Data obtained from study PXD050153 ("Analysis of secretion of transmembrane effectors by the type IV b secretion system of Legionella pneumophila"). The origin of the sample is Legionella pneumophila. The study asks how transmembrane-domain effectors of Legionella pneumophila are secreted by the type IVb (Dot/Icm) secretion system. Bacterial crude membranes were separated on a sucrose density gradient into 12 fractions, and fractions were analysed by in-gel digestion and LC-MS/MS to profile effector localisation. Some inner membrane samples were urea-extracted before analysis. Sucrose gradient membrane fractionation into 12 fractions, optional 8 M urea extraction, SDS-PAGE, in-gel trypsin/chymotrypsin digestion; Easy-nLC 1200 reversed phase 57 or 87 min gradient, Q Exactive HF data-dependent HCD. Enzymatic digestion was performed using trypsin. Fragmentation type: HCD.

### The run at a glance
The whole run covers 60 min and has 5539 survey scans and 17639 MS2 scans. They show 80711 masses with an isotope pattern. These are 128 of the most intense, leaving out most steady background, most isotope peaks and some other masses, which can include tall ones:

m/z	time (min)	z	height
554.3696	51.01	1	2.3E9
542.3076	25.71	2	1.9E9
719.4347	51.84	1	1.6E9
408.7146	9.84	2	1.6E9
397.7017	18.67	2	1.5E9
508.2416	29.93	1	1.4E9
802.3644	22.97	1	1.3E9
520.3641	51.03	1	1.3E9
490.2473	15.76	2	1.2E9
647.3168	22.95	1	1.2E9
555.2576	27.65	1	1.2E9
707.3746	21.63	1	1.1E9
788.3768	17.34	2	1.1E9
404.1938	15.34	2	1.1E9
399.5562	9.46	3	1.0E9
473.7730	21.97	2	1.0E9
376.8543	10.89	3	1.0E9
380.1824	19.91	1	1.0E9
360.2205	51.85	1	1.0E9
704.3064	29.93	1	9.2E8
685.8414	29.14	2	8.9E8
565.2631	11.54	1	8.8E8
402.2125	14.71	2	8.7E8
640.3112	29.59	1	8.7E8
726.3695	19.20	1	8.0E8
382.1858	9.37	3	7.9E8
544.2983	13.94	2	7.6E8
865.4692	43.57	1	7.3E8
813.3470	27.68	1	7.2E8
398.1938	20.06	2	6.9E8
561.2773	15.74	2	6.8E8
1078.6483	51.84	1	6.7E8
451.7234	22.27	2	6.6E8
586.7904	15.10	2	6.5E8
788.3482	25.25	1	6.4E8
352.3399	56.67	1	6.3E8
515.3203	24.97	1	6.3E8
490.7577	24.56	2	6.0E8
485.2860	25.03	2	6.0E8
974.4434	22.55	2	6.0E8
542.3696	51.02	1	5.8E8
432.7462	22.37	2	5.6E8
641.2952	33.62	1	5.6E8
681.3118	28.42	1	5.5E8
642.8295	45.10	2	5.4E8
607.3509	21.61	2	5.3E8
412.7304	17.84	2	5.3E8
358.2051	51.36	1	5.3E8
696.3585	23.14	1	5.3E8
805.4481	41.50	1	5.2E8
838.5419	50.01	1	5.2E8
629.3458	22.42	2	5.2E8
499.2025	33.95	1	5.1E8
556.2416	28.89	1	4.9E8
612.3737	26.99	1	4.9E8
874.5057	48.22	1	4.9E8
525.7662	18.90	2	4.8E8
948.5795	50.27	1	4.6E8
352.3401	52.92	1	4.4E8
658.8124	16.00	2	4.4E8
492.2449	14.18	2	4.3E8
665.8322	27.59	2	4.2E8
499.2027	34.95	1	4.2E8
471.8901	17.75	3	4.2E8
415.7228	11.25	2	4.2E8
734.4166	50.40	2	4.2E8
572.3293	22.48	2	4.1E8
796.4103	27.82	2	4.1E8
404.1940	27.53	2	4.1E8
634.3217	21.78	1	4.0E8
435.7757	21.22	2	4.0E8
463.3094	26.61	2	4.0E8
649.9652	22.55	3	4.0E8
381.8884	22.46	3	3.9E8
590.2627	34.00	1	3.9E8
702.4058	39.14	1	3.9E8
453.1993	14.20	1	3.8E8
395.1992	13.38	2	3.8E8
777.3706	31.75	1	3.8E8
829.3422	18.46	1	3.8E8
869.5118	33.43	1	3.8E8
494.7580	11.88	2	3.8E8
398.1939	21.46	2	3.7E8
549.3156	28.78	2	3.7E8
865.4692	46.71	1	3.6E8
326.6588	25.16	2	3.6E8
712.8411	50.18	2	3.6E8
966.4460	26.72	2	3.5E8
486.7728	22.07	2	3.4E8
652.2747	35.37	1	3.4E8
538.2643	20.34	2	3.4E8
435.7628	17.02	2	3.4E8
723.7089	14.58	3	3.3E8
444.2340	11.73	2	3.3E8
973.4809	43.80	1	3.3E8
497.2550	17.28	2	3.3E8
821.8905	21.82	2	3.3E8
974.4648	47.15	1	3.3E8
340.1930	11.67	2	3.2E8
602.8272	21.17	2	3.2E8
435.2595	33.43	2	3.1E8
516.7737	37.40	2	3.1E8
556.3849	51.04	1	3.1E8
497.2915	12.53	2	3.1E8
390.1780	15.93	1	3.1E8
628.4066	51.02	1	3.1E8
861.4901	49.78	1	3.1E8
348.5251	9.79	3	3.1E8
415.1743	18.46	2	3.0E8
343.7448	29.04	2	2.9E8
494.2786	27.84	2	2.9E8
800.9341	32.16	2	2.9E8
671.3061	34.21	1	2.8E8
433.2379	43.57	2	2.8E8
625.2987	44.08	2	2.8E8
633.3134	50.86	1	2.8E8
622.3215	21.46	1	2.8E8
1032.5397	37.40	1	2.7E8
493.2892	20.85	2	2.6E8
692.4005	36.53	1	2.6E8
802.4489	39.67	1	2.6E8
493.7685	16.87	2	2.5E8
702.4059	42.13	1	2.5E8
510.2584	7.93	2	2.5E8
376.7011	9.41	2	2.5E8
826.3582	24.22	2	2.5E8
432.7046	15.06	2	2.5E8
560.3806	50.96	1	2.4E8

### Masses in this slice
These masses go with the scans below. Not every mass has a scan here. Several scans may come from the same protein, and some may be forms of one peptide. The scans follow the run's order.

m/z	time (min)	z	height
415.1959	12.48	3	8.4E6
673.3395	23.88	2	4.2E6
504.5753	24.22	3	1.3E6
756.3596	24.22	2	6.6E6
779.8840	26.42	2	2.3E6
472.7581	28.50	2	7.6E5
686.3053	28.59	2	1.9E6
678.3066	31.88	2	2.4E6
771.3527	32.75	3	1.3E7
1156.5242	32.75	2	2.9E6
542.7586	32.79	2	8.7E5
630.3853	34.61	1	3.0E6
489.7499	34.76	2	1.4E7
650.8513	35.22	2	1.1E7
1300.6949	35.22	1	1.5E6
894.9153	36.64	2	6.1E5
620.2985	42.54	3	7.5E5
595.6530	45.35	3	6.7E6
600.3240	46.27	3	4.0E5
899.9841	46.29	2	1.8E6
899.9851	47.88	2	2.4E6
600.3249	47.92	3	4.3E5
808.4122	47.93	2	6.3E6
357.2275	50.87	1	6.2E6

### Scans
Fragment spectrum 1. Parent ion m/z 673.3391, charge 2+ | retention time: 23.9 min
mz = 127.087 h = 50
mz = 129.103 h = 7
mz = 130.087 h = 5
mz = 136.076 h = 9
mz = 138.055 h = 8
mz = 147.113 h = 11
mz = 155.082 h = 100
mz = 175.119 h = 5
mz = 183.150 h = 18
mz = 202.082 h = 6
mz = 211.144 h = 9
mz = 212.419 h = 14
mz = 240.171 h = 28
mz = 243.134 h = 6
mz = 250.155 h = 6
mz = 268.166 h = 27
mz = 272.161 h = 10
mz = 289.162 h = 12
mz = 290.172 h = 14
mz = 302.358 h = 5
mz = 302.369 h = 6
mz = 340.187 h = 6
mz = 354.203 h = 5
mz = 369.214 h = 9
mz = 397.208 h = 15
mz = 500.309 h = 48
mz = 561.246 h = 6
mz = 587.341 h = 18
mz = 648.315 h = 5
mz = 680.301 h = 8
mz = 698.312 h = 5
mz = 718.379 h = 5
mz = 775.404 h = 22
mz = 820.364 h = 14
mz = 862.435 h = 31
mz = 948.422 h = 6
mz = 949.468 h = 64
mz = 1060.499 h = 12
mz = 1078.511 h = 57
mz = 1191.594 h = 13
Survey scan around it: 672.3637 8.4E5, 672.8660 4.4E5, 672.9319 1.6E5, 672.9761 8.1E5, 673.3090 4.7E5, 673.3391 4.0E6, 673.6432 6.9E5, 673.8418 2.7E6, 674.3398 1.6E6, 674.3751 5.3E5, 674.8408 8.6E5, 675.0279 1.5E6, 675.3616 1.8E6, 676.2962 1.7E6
Labelled peaks: none made
Interpretation: no confident match

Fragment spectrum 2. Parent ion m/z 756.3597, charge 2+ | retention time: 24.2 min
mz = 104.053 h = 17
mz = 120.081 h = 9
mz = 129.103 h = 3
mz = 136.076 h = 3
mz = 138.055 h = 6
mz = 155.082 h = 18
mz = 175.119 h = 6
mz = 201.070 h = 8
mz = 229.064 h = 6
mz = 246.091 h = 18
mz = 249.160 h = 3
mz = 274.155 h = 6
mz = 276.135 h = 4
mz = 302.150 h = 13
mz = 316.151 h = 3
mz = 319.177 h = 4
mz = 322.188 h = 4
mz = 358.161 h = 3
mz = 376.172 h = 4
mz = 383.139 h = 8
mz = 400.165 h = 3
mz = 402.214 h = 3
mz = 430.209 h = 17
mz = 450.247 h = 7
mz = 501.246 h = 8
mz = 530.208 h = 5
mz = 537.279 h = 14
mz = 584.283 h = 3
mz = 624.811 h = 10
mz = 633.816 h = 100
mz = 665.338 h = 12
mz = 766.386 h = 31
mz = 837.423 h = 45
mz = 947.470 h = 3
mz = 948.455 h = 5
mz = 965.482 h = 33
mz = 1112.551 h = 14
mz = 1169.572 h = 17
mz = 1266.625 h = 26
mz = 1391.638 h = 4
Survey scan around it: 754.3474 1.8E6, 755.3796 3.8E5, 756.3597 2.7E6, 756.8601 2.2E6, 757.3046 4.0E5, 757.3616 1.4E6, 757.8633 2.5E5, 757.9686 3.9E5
Labelled peaks: y1 (175.119), y2 (322.188), y4 (450.247), y5 (537.279), y6 (665.338), y7 (766.386), y8 (837.423), y9 (965.482), y10 (1112.551), y11 (1169.572), y12 (1266.625), y12^2 (633.816), b2 (246.091), b4 (400.165), y9-H2O (947.470), y9-NH3 (948.455), y12-H2O^2 (624.811), b2-NH3 (229.064), b4-NH3 (383.139), b5-NH3 (530.208), internal-PG (155.082), internal-FQ (276.135), internal-PGF (302.150), internal-PGFQ (430.209), internal-PGFQA (501.246), immonium M (104.053), immonium F (120.081)
Interpretation: MNPGFQATQSGAFR
Probability correct: 0.99
Could also be: -

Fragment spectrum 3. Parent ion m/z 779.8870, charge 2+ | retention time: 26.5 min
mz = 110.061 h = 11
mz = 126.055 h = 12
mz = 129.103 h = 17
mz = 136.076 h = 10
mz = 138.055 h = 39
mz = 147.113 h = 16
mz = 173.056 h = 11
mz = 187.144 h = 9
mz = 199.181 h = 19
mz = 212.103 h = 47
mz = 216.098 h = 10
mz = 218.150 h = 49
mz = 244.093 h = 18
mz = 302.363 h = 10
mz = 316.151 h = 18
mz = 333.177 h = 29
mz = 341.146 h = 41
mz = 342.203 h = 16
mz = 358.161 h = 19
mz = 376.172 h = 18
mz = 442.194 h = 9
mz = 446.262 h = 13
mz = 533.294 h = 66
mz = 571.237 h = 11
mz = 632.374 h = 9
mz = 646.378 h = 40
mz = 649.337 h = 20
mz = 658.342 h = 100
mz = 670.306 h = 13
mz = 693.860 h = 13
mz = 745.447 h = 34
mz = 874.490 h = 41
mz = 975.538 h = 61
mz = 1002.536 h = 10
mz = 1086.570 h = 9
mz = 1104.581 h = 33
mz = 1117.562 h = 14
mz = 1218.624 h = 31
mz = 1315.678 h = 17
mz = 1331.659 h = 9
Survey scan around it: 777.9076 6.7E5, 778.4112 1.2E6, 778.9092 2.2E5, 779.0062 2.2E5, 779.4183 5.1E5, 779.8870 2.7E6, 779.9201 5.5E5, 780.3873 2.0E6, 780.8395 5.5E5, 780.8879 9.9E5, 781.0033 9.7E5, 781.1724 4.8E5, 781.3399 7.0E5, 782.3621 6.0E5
Labelled peaks: y1 (147.113), y2 (218.150), y3 (333.177), y4 (446.262), y5 (533.294), y6 (646.378), y7 (745.447), y8 (874.490), y9 (975.538), y10 (1104.581), y11 (1218.624), y12 (1315.678), y12^2 (658.342), y13^2 (693.860), b2 (173.056), b3 (244.093), b4 (341.146), y1-H2O (129.103), y3-NH3 (316.151), y10-H2O (1086.570), y12-H2O^2 (649.337), a3 (216.098), internal-PN (212.103), internal-EVI (342.203), internal-PNQ(deam)T (442.194), internal-PNQ(deam)TE (571.237), internal-PNQ(deam)TEV (670.306)
Interpretation: GDAPNQ(deam)TEVISLDAK
Probability correct: 0.98
Could also be: -

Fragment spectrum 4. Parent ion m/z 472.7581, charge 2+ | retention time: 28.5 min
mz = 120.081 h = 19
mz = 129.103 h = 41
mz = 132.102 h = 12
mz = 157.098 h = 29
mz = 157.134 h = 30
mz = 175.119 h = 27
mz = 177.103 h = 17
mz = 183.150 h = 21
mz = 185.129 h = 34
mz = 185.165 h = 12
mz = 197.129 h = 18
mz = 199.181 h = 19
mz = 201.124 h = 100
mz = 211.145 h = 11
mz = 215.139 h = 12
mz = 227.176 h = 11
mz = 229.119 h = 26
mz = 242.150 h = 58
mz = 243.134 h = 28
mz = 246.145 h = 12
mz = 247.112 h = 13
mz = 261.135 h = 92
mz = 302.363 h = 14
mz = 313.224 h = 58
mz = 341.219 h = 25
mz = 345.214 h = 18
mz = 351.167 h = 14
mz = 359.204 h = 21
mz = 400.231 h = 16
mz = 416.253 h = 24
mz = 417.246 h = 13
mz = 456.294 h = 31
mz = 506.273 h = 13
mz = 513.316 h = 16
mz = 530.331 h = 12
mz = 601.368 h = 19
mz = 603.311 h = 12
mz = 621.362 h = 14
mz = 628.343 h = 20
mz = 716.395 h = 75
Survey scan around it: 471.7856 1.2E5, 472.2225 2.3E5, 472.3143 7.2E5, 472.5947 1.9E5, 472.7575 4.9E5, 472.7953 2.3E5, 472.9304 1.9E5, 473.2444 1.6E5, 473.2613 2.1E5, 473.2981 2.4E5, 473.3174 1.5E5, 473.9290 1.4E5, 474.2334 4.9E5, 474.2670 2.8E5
Labelled peaks: y1 (175.119), y3 (417.246), y4 (530.331), y5 (601.368), y6 (716.395), b2 (229.119), a2 (201.124)
Interpretation: DIDAIIER
Probability correct: 0.90
Could also be: -

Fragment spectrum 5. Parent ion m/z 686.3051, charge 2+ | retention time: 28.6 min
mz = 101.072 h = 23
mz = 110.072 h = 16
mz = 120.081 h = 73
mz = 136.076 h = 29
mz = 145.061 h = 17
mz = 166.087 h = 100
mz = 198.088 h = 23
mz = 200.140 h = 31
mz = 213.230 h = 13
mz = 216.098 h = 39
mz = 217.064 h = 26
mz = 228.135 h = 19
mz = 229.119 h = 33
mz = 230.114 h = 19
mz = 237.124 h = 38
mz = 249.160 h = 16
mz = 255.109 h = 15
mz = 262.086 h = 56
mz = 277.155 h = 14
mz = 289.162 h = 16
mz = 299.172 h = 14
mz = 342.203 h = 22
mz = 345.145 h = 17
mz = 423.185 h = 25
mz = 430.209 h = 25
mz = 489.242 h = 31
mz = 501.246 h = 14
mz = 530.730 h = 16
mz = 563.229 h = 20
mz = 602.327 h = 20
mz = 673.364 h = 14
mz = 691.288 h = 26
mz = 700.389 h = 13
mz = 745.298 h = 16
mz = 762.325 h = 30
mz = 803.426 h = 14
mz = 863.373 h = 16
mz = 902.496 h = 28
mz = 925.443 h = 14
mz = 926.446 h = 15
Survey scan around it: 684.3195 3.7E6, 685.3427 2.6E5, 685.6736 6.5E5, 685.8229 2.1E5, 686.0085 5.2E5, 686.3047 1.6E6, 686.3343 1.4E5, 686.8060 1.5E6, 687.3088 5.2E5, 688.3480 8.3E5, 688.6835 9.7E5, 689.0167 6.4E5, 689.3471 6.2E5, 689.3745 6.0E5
Labelled peaks: y1 (166.087), y2 (237.124), b2 (262.086), b5 (563.229), b6 (691.288), b7 (762.325), b8 (863.373), b2-CH4SO (198.088), b7-NH3 (745.298), internal-SGA (216.098), internal-PGFQ (430.209), internal-PGFQA (501.246), immonium Q (101.072), immonium F (120.081)
Interpretation: M(ox)NPGFQATQSGAF
Probability correct: 0.99
Could also be: -

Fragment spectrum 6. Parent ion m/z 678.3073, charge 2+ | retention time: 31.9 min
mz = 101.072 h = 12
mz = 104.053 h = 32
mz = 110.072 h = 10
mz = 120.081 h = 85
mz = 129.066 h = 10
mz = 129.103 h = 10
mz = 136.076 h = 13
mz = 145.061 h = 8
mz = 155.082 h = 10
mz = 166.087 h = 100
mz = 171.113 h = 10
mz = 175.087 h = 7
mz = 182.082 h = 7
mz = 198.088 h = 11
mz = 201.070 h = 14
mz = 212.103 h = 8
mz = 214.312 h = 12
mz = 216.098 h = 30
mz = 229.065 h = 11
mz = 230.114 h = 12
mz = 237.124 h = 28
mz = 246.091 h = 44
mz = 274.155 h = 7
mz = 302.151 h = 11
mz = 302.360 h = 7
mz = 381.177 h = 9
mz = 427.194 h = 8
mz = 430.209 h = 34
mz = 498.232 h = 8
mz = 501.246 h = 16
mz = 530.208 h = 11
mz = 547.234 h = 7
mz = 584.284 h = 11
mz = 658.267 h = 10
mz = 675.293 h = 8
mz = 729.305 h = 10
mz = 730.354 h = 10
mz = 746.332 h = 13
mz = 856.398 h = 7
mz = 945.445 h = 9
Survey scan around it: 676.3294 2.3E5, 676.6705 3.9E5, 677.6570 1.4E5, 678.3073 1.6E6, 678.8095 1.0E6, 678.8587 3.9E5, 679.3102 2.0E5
Relative to scan 5, the neutral mass is about 16.00 Da lighter. The peaks in common include that scan's y1 and y2. Moved by the same mass: scan 5's b2 to 246.091, b5 to 547.234, b6 to 675.293, b7 to 746.332.
Labelled peaks: y1 (166.087), y2 (237.124), y4 (381.177), b2 (246.091), b5 (547.234), b6 (675.293), b7 (746.332), b2-NH3 (229.065), b5-NH3 (530.208), b6-NH3 (658.267), b7-NH3 (729.305), internal-GA (129.066), internal-SG (145.061), internal-PG (155.082), internal-QS-H2O (198.088), internal-NP (212.103), internal-QS (216.098), internal-TQ (230.114), internal-PGF (302.151), internal-PGFQ (430.209), internal-PGFQA (501.246), immonium Q (101.072), immonium M (104.053), immonium F (120.081)
Interpretation: MNPGFQATQSGAF
Probability correct: 0.99
Could also be: -

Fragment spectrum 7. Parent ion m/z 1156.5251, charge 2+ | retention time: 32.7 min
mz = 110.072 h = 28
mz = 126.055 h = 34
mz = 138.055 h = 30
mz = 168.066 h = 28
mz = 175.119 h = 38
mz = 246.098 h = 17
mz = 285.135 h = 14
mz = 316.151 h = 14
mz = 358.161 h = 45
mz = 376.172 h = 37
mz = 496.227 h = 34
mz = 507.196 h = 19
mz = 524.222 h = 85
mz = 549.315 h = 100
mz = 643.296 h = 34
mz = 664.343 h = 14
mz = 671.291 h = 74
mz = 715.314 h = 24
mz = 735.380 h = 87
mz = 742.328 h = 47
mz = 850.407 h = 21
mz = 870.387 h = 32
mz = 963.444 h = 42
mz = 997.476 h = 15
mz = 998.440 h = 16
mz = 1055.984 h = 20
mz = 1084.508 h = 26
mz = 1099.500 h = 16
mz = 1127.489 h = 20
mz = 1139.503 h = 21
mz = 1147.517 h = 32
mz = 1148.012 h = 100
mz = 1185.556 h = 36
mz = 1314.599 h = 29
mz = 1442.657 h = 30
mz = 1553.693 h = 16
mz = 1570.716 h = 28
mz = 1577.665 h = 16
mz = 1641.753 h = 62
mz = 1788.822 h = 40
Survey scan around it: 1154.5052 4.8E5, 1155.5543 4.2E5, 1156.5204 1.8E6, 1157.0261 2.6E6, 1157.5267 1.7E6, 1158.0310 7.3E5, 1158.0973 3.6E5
Labelled peaks: y1 (175.119), y4 (549.315), y5 (664.343), y6 (735.380), y7 (850.407), y8 (997.476), y9 (1084.508), y10 (1185.556), y11 (1314.599), y12 (1442.657), y13 (1570.716), y14 (1641.753), y15 (1788.822), y16^2 (963.444), y19^2 (1055.984), y20^2 (1099.500), b6 (524.222), b7 (671.291), b8 (742.328), b9 (870.387), b10 (998.440), b11 (1127.489), b15 (1577.665), y13-NH3 (1553.693), b6-NH3 (507.196), a6 (496.227), a7 (643.296), precursor-H2O^2 (1147.517), precursor-NH3^2 (1148.012), internal-HF (285.135), immonium H (110.072)
Interpretation: NSGGAHFAQQETSFDADNFLR
Probability correct: 0.99
Could also be: -

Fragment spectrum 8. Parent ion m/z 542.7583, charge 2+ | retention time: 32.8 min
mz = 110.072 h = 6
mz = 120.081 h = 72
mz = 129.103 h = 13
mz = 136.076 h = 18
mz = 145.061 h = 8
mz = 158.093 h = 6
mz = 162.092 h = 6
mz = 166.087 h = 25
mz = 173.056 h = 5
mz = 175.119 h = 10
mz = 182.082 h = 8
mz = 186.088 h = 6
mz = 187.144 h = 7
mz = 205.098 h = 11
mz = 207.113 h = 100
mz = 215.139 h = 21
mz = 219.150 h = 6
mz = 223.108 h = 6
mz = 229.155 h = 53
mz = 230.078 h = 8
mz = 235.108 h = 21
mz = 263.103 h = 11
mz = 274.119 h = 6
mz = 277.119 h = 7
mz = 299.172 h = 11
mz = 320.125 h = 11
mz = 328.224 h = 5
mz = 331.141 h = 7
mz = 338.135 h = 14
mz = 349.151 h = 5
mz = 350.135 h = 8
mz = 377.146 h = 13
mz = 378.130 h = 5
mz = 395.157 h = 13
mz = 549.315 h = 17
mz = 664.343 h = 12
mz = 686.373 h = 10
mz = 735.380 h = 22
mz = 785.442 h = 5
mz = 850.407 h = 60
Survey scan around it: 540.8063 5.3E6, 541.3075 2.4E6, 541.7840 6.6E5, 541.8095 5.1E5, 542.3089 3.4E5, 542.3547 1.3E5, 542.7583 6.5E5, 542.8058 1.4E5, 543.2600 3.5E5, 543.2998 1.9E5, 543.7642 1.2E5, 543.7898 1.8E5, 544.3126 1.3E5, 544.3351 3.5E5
Against scan 7, the neutral mass is about 1227.53 Da lighter. The peaks in common include scan 7's y1, y4, y5, y6 and y7. Moved by the same mass: that scan's b15 to 350.135 (b3 here).
Labelled peaks: y1 (175.119), y4 (549.315), y5 (664.343), y6 (735.380), y7 (850.407), b2 (235.108), b3 (350.135), y1-NH3 (158.093), a2 (207.113), internal-DN (230.078), internal-FD (263.103), internal-DNF (377.146), immonium F (120.081)
Interpretation: SFDADNFLR
Probability correct: 0.99
Could also be: -

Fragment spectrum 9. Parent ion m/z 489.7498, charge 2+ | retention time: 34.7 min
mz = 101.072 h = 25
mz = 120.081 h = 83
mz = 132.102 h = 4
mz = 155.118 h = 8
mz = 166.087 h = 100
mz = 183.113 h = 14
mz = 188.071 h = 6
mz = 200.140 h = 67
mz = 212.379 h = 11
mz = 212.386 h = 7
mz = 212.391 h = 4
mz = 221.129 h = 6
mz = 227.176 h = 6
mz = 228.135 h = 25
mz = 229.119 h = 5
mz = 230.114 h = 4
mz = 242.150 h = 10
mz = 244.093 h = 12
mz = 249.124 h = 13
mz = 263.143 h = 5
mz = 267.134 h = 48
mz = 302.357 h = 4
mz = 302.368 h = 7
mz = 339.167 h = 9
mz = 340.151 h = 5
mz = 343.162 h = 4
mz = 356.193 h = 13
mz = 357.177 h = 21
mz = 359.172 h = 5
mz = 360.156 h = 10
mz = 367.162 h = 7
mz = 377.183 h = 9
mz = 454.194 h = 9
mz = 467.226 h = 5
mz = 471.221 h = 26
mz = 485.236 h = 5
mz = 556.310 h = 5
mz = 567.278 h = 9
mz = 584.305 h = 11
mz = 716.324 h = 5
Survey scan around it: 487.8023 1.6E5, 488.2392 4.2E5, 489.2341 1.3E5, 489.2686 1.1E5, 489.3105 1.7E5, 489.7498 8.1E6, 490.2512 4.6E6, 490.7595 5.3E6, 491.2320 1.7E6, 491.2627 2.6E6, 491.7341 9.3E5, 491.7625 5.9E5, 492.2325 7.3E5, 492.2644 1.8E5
Labelled peaks: y1 (166.087), y2 (267.134), b2 (228.135), b3 (356.193), b4 (471.221), b5 (584.305), y2-H2O (249.124), y3-H2O (377.183), b3-NH3 (339.167), b4-NH3 (454.194), b5-NH3 (567.278), a2 (200.140), a5 (556.310), internal-DL (229.119), internal-QT (230.114), internal-LQ (242.150), internal-QD (244.093), internal-LQD (357.177), internal-QDLQ (485.236), immonium Q (101.072), immonium F (120.081)
Interpretation: NLQDLQTF
Probability correct: 0.99
Could also be: -

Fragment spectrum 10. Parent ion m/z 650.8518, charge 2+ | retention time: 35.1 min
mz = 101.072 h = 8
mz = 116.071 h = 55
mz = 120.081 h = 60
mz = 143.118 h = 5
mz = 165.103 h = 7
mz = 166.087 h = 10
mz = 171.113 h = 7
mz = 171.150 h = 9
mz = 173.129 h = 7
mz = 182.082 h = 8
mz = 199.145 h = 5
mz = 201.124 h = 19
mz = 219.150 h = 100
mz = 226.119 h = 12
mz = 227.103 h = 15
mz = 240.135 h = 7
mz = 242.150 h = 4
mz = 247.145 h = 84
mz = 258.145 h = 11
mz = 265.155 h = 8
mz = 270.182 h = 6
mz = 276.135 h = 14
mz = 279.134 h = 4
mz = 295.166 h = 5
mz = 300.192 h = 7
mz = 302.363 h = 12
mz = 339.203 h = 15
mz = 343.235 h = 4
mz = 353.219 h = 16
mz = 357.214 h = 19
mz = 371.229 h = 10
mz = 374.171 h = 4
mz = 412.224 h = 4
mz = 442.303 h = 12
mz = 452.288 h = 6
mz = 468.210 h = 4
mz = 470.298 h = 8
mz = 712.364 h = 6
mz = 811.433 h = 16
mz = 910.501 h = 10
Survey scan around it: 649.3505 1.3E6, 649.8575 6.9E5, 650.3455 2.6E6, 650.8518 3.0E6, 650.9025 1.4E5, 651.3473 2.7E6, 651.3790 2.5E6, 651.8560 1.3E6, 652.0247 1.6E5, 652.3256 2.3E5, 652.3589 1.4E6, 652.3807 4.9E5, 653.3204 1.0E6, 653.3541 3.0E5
Labelled peaks: y1 (116.071), b2 (199.145), b8 (811.433), b9 (910.501), y2-H2O (226.119), y2-NH3 (227.103), y3-NH3 (374.171), a2 (171.150), immonium Q (101.072), immonium F (120.081)
Interpretation: VVGGIQQEVFQP
Probability correct: 0.85
Could also be: -

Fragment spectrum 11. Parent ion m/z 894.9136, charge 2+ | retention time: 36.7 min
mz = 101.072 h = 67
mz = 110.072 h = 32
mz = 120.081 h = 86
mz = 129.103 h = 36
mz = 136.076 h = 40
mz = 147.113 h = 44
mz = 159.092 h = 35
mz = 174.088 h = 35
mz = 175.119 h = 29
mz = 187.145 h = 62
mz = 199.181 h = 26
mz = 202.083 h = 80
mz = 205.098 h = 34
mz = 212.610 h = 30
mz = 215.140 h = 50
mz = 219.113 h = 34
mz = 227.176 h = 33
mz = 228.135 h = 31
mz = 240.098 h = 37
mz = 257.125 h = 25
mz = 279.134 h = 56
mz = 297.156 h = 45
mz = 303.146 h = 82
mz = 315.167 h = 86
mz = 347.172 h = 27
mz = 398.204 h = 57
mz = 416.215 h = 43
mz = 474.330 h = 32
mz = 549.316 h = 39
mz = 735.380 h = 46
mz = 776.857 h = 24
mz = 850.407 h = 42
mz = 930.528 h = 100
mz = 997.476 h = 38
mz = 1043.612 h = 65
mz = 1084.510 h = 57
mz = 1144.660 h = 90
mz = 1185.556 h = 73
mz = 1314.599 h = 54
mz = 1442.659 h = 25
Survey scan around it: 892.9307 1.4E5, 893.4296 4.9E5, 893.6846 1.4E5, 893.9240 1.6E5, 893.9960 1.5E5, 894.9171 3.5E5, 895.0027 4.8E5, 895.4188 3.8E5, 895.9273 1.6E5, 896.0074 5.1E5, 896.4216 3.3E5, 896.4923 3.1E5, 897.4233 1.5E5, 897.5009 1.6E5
Compared with scan 7, the neutral mass is about 523.22 Da lighter. The peaks in common include that scan's y4, y6, y7, y8, y9, y10, y11 and y12. Moved by the same mass: that scan's b9 to 347.172 (b3 here).
Labelled peaks: y1 (175.119), y4 (549.316), y6 (735.380), y7 (850.407), y8 (997.476), y9 (1084.510), y10 (1185.556), y11 (1314.599), y12 (1442.659), b2 (219.113), b3 (347.172), y13-H2O^2 (776.857), immonium Q (101.072), immonium F (120.081)
Interpretation: FAQQETSFDADNFLR
Probability correct: 0.99
Could also be: -

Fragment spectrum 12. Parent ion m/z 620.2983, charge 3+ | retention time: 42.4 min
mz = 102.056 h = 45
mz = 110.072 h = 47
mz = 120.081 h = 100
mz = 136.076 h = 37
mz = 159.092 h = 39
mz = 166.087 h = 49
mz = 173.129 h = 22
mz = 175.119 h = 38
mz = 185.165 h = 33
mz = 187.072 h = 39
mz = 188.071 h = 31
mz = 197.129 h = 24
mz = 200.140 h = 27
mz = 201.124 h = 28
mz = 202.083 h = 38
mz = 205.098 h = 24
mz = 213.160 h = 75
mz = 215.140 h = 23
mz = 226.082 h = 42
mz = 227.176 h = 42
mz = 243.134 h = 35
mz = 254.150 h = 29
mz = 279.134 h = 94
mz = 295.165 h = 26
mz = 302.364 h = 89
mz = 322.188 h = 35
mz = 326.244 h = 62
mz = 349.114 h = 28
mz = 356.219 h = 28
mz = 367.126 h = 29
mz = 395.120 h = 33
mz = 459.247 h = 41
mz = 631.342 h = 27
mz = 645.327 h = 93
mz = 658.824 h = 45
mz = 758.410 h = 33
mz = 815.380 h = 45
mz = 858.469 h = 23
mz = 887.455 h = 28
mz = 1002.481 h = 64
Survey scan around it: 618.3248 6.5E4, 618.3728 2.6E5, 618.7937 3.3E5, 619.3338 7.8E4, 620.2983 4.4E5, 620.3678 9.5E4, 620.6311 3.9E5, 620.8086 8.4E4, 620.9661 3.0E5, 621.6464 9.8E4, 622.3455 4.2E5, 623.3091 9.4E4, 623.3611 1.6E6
Labelled peaks: y1 (175.119), y2 (322.188), y3 (459.247), y4 (645.327), y5 (758.410), y6 (887.455), y7 (1002.481), y10^2 (658.824), b2-H2O (226.082), a1 (102.056), immonium H (110.072), immonium F (120.081), immonium W (159.092)
Interpretation: ENGEISNLDEIWHFR
Probability correct: 0.80
Could also be: ENGELSNLDEIWHFR, 0.20

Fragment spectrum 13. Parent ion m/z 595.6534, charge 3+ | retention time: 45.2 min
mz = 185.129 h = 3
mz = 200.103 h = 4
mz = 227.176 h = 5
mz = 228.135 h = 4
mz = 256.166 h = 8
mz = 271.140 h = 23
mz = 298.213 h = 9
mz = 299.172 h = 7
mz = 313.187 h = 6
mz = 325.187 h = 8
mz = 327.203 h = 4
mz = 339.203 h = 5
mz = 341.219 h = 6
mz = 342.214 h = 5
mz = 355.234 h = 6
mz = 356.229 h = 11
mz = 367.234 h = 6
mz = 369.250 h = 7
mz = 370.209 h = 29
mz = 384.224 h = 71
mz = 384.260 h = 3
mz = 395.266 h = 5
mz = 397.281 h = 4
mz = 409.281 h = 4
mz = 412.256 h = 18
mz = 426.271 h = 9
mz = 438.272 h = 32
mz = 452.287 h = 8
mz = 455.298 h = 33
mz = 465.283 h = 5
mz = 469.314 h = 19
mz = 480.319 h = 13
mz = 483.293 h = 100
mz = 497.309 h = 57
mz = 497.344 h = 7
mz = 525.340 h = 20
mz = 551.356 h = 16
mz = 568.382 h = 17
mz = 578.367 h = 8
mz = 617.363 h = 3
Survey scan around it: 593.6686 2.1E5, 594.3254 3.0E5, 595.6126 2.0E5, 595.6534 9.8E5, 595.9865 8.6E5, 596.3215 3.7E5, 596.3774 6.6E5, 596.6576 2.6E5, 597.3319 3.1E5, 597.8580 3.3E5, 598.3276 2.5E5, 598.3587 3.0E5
Labelled peaks: y5 (617.363), y3-NH3 (384.260)
Interpretation: SEQVALNPSEISELIR
Probability correct: 0.60
Could also be: -

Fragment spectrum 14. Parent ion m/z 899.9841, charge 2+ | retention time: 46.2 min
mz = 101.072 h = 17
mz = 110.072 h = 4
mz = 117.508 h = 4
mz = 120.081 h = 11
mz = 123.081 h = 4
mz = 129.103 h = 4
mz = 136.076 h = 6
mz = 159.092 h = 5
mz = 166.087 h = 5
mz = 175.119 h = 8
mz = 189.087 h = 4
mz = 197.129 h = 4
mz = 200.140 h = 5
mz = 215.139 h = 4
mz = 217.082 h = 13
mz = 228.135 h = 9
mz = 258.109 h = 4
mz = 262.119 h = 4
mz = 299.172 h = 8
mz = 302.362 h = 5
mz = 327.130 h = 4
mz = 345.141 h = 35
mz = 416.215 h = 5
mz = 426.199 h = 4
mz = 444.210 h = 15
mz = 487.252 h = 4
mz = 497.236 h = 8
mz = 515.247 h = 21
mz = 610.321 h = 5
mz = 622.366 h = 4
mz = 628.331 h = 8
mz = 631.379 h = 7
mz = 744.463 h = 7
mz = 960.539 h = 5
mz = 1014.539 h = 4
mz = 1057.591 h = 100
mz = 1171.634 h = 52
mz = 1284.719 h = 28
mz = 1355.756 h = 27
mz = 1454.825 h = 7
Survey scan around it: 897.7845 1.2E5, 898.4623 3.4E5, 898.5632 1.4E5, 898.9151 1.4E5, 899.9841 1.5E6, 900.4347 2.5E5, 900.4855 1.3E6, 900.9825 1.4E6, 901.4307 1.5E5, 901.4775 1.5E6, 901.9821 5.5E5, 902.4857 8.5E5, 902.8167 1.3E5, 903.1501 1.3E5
Labelled peaks: y1 (175.119), y5 (631.379), y6 (744.463), y8 (960.539), y9 (1057.591), y10 (1171.634), y11 (1284.719), y12 (1355.756), y13 (1454.825), b2 (217.082), b3 (345.141), b4 (444.210), b5 (515.247), b6 (628.331), b3-H2O (327.130), b4-H2O (426.199), b5-H2O (497.236), b6-H2O (610.321), a2 (189.087), a4 (416.215), a5 (487.252), internal-QV-CO (200.140), internal-QV (228.135), internal-EQ (258.109), internal-QVA (299.172), immonium Q (101.072)
Interpretation: SEQVALNPSEISE(me)LIR
Probability correct: 0.85
Could also be: -

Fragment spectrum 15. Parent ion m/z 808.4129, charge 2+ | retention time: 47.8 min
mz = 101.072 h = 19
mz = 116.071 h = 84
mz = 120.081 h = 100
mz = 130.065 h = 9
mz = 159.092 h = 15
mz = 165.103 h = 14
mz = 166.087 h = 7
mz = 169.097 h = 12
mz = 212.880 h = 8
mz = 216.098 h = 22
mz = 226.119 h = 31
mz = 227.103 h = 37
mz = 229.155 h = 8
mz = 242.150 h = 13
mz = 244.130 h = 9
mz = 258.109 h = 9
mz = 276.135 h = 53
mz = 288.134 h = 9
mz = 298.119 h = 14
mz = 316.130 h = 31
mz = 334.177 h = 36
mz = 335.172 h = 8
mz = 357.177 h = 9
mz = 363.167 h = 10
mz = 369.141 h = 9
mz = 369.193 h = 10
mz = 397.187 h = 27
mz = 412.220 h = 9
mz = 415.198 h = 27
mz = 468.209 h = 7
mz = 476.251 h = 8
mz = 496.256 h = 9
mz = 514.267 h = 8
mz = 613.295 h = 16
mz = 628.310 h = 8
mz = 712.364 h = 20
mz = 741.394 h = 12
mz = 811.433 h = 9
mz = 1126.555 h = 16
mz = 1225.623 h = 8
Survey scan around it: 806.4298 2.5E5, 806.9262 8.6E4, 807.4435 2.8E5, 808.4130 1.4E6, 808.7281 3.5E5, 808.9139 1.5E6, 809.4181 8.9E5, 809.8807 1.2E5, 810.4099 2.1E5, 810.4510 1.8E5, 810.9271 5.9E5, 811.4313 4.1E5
Relative to scan 10, the neutral mass is about 315.12 Da heavier. Shared peaks include that scan's y1. Shifted by that mass: scan 10's b2 to 514.267 (b4 here), b8 to 1126.555 (b10 here), b9 to 1225.623 (b11 here).
Labelled peaks: y1 (116.071), y2 (244.130), b2 (316.130), b3 (415.198), b4 (514.267), b6 (628.310), b7 (741.394), b10 (1126.555), b11 (1225.623), y2-H2O (226.119), y2-NH3 (227.103), b2-H2O (298.119), b3-H2O (397.187), b4-H2O (496.256), a2 (288.134), internal-IQ (242.150), internal-QE (258.109), internal-FQ (276.135), internal-QEV (357.177), immonium Q (101.072), immonium F (120.081), immonium W (159.092)
Interpretation: EWVVGGIQQEVFQP
Probability correct: 0.99
Could also be: -

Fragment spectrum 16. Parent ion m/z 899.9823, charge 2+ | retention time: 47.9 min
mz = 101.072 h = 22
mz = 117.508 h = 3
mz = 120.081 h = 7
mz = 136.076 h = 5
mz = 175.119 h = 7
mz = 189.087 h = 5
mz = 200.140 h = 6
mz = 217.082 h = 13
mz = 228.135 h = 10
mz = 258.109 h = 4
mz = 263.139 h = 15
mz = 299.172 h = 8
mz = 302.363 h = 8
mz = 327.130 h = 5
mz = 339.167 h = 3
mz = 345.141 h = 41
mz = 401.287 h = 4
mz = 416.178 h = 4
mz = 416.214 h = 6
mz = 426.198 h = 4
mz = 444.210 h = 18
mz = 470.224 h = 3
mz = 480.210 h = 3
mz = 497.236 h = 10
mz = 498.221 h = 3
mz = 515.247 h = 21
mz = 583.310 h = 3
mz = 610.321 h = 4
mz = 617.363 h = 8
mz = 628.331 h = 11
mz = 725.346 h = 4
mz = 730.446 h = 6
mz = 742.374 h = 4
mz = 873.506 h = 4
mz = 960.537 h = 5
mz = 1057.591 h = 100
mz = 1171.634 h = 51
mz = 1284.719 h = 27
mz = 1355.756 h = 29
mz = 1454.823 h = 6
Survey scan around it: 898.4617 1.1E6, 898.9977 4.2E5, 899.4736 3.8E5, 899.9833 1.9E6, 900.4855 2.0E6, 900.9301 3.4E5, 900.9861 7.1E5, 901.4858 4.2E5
Same precursor as scan 14, but 2 min later. A modification may sit on another residue here, which would move the fragments between the two sites. Recurring here: scan 14's b6, y1, y8, y9, y10, y11, y12 and y13.
Labelled peaks: y1 (175.119), y3 (401.287), y5 (617.363), y6 (730.446), y7 (873.506), y8 (960.537), y9 (1057.591), y10 (1171.634), y11 (1284.719), y12 (1355.756), y13 (1454.823), b2 (217.082), b3 (345.141), b4 (444.210), b5 (515.247), b6 (628.331), b7 (742.374), b3-H2O (327.130), b4-H2O (426.198), b5-H2O (497.236), b5-NH3 (498.221), b6-H2O (610.321), b7-NH3 (725.346), a2 (189.087), a4 (416.214), internal-QV-CO (200.140), internal-QV (228.135), internal-EQ (258.109), internal-QVA (299.172), immonium Q (101.072)
Interpretation: SEQVALNPSE(me)ISELIR
Probability correct: 0.90
Could also be: -

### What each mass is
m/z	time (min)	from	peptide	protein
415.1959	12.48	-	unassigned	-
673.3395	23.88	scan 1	unassigned	-
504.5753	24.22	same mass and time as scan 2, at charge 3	MNPGFQATQSGAFR	Tim44-like domain-containing protein (A0A128NSE3)
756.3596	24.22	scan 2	MNPGFQATQSGAFR	Tim44-like domain-containing protein (A0A128NSE3)
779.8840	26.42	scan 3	GDAPNQ(deam)TEVISLDAK	Tim44-like domain-containing protein (A0A128NSE3)
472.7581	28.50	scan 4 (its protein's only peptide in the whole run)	DIDAIIER	gatB (rests on one peptide)
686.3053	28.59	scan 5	M(ox)NPGFQATQSGAF	Tim44-like domain-containing protein (A0A128NSE3)
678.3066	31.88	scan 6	MNPGFQATQSGAF	Tim44-like domain-containing protein (A0A128NSE3)
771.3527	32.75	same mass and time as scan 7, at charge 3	NSGGAHFAQQETSFDADNFLR	Tim44-like domain-containing protein (A0A128NSE3)
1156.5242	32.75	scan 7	NSGGAHFAQQETSFDADNFLR	Tim44-like domain-containing protein (A0A128NSE3)
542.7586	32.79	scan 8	SFDADNFLR	Tim44-like domain-containing protein (A0A128NSE3)
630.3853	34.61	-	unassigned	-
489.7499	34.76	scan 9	NLQDLQTF	Tim44-like domain-containing protein (A0A128NSE3)
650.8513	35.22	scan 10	VVGGIQQEVFQP	Tim44-like domain-containing protein (A0A128NSE3)
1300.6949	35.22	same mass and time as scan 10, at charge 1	VVGGIQQEVFQP	Tim44-like domain-containing protein (A0A128NSE3)
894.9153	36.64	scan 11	FAQQETSFDADNFLR	Tim44-like domain-containing protein (A0A128NSE3)
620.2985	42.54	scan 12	ENGEISNLDEIWHFR (I or L uncertain)	Tim44-like domain-containing protein (A0A128NSE3)
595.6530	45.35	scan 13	SEQVALNPSEISELIR (uncertain)	atpA2, if the peptide is right
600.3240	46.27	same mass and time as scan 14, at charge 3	SEQVALNPSEISE(me)LIR	atpA2
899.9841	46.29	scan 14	SEQVALNPSEISE(me)LIR	atpA2
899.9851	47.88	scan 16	SEQVALNPSE(me)ISELIR	atpA2
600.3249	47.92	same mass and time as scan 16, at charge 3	SEQVALNPSE(me)ISELIR	atpA2
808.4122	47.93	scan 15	EWVVGGIQQEVFQP	Tim44-like domain-containing protein (A0A128NSE3)
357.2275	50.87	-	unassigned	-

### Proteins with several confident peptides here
- Scans 2, 3, 5, 6, 7, 8, 9, 10, 11, 12 and 15: 10 peptides of Tim44-like domain-containing protein (NCTC12000_02818, A0A128NSE3). These scans cover residues 110-123, 138-158, 175-182, 199-213, 236-250 and 257-270 of its 270 residues.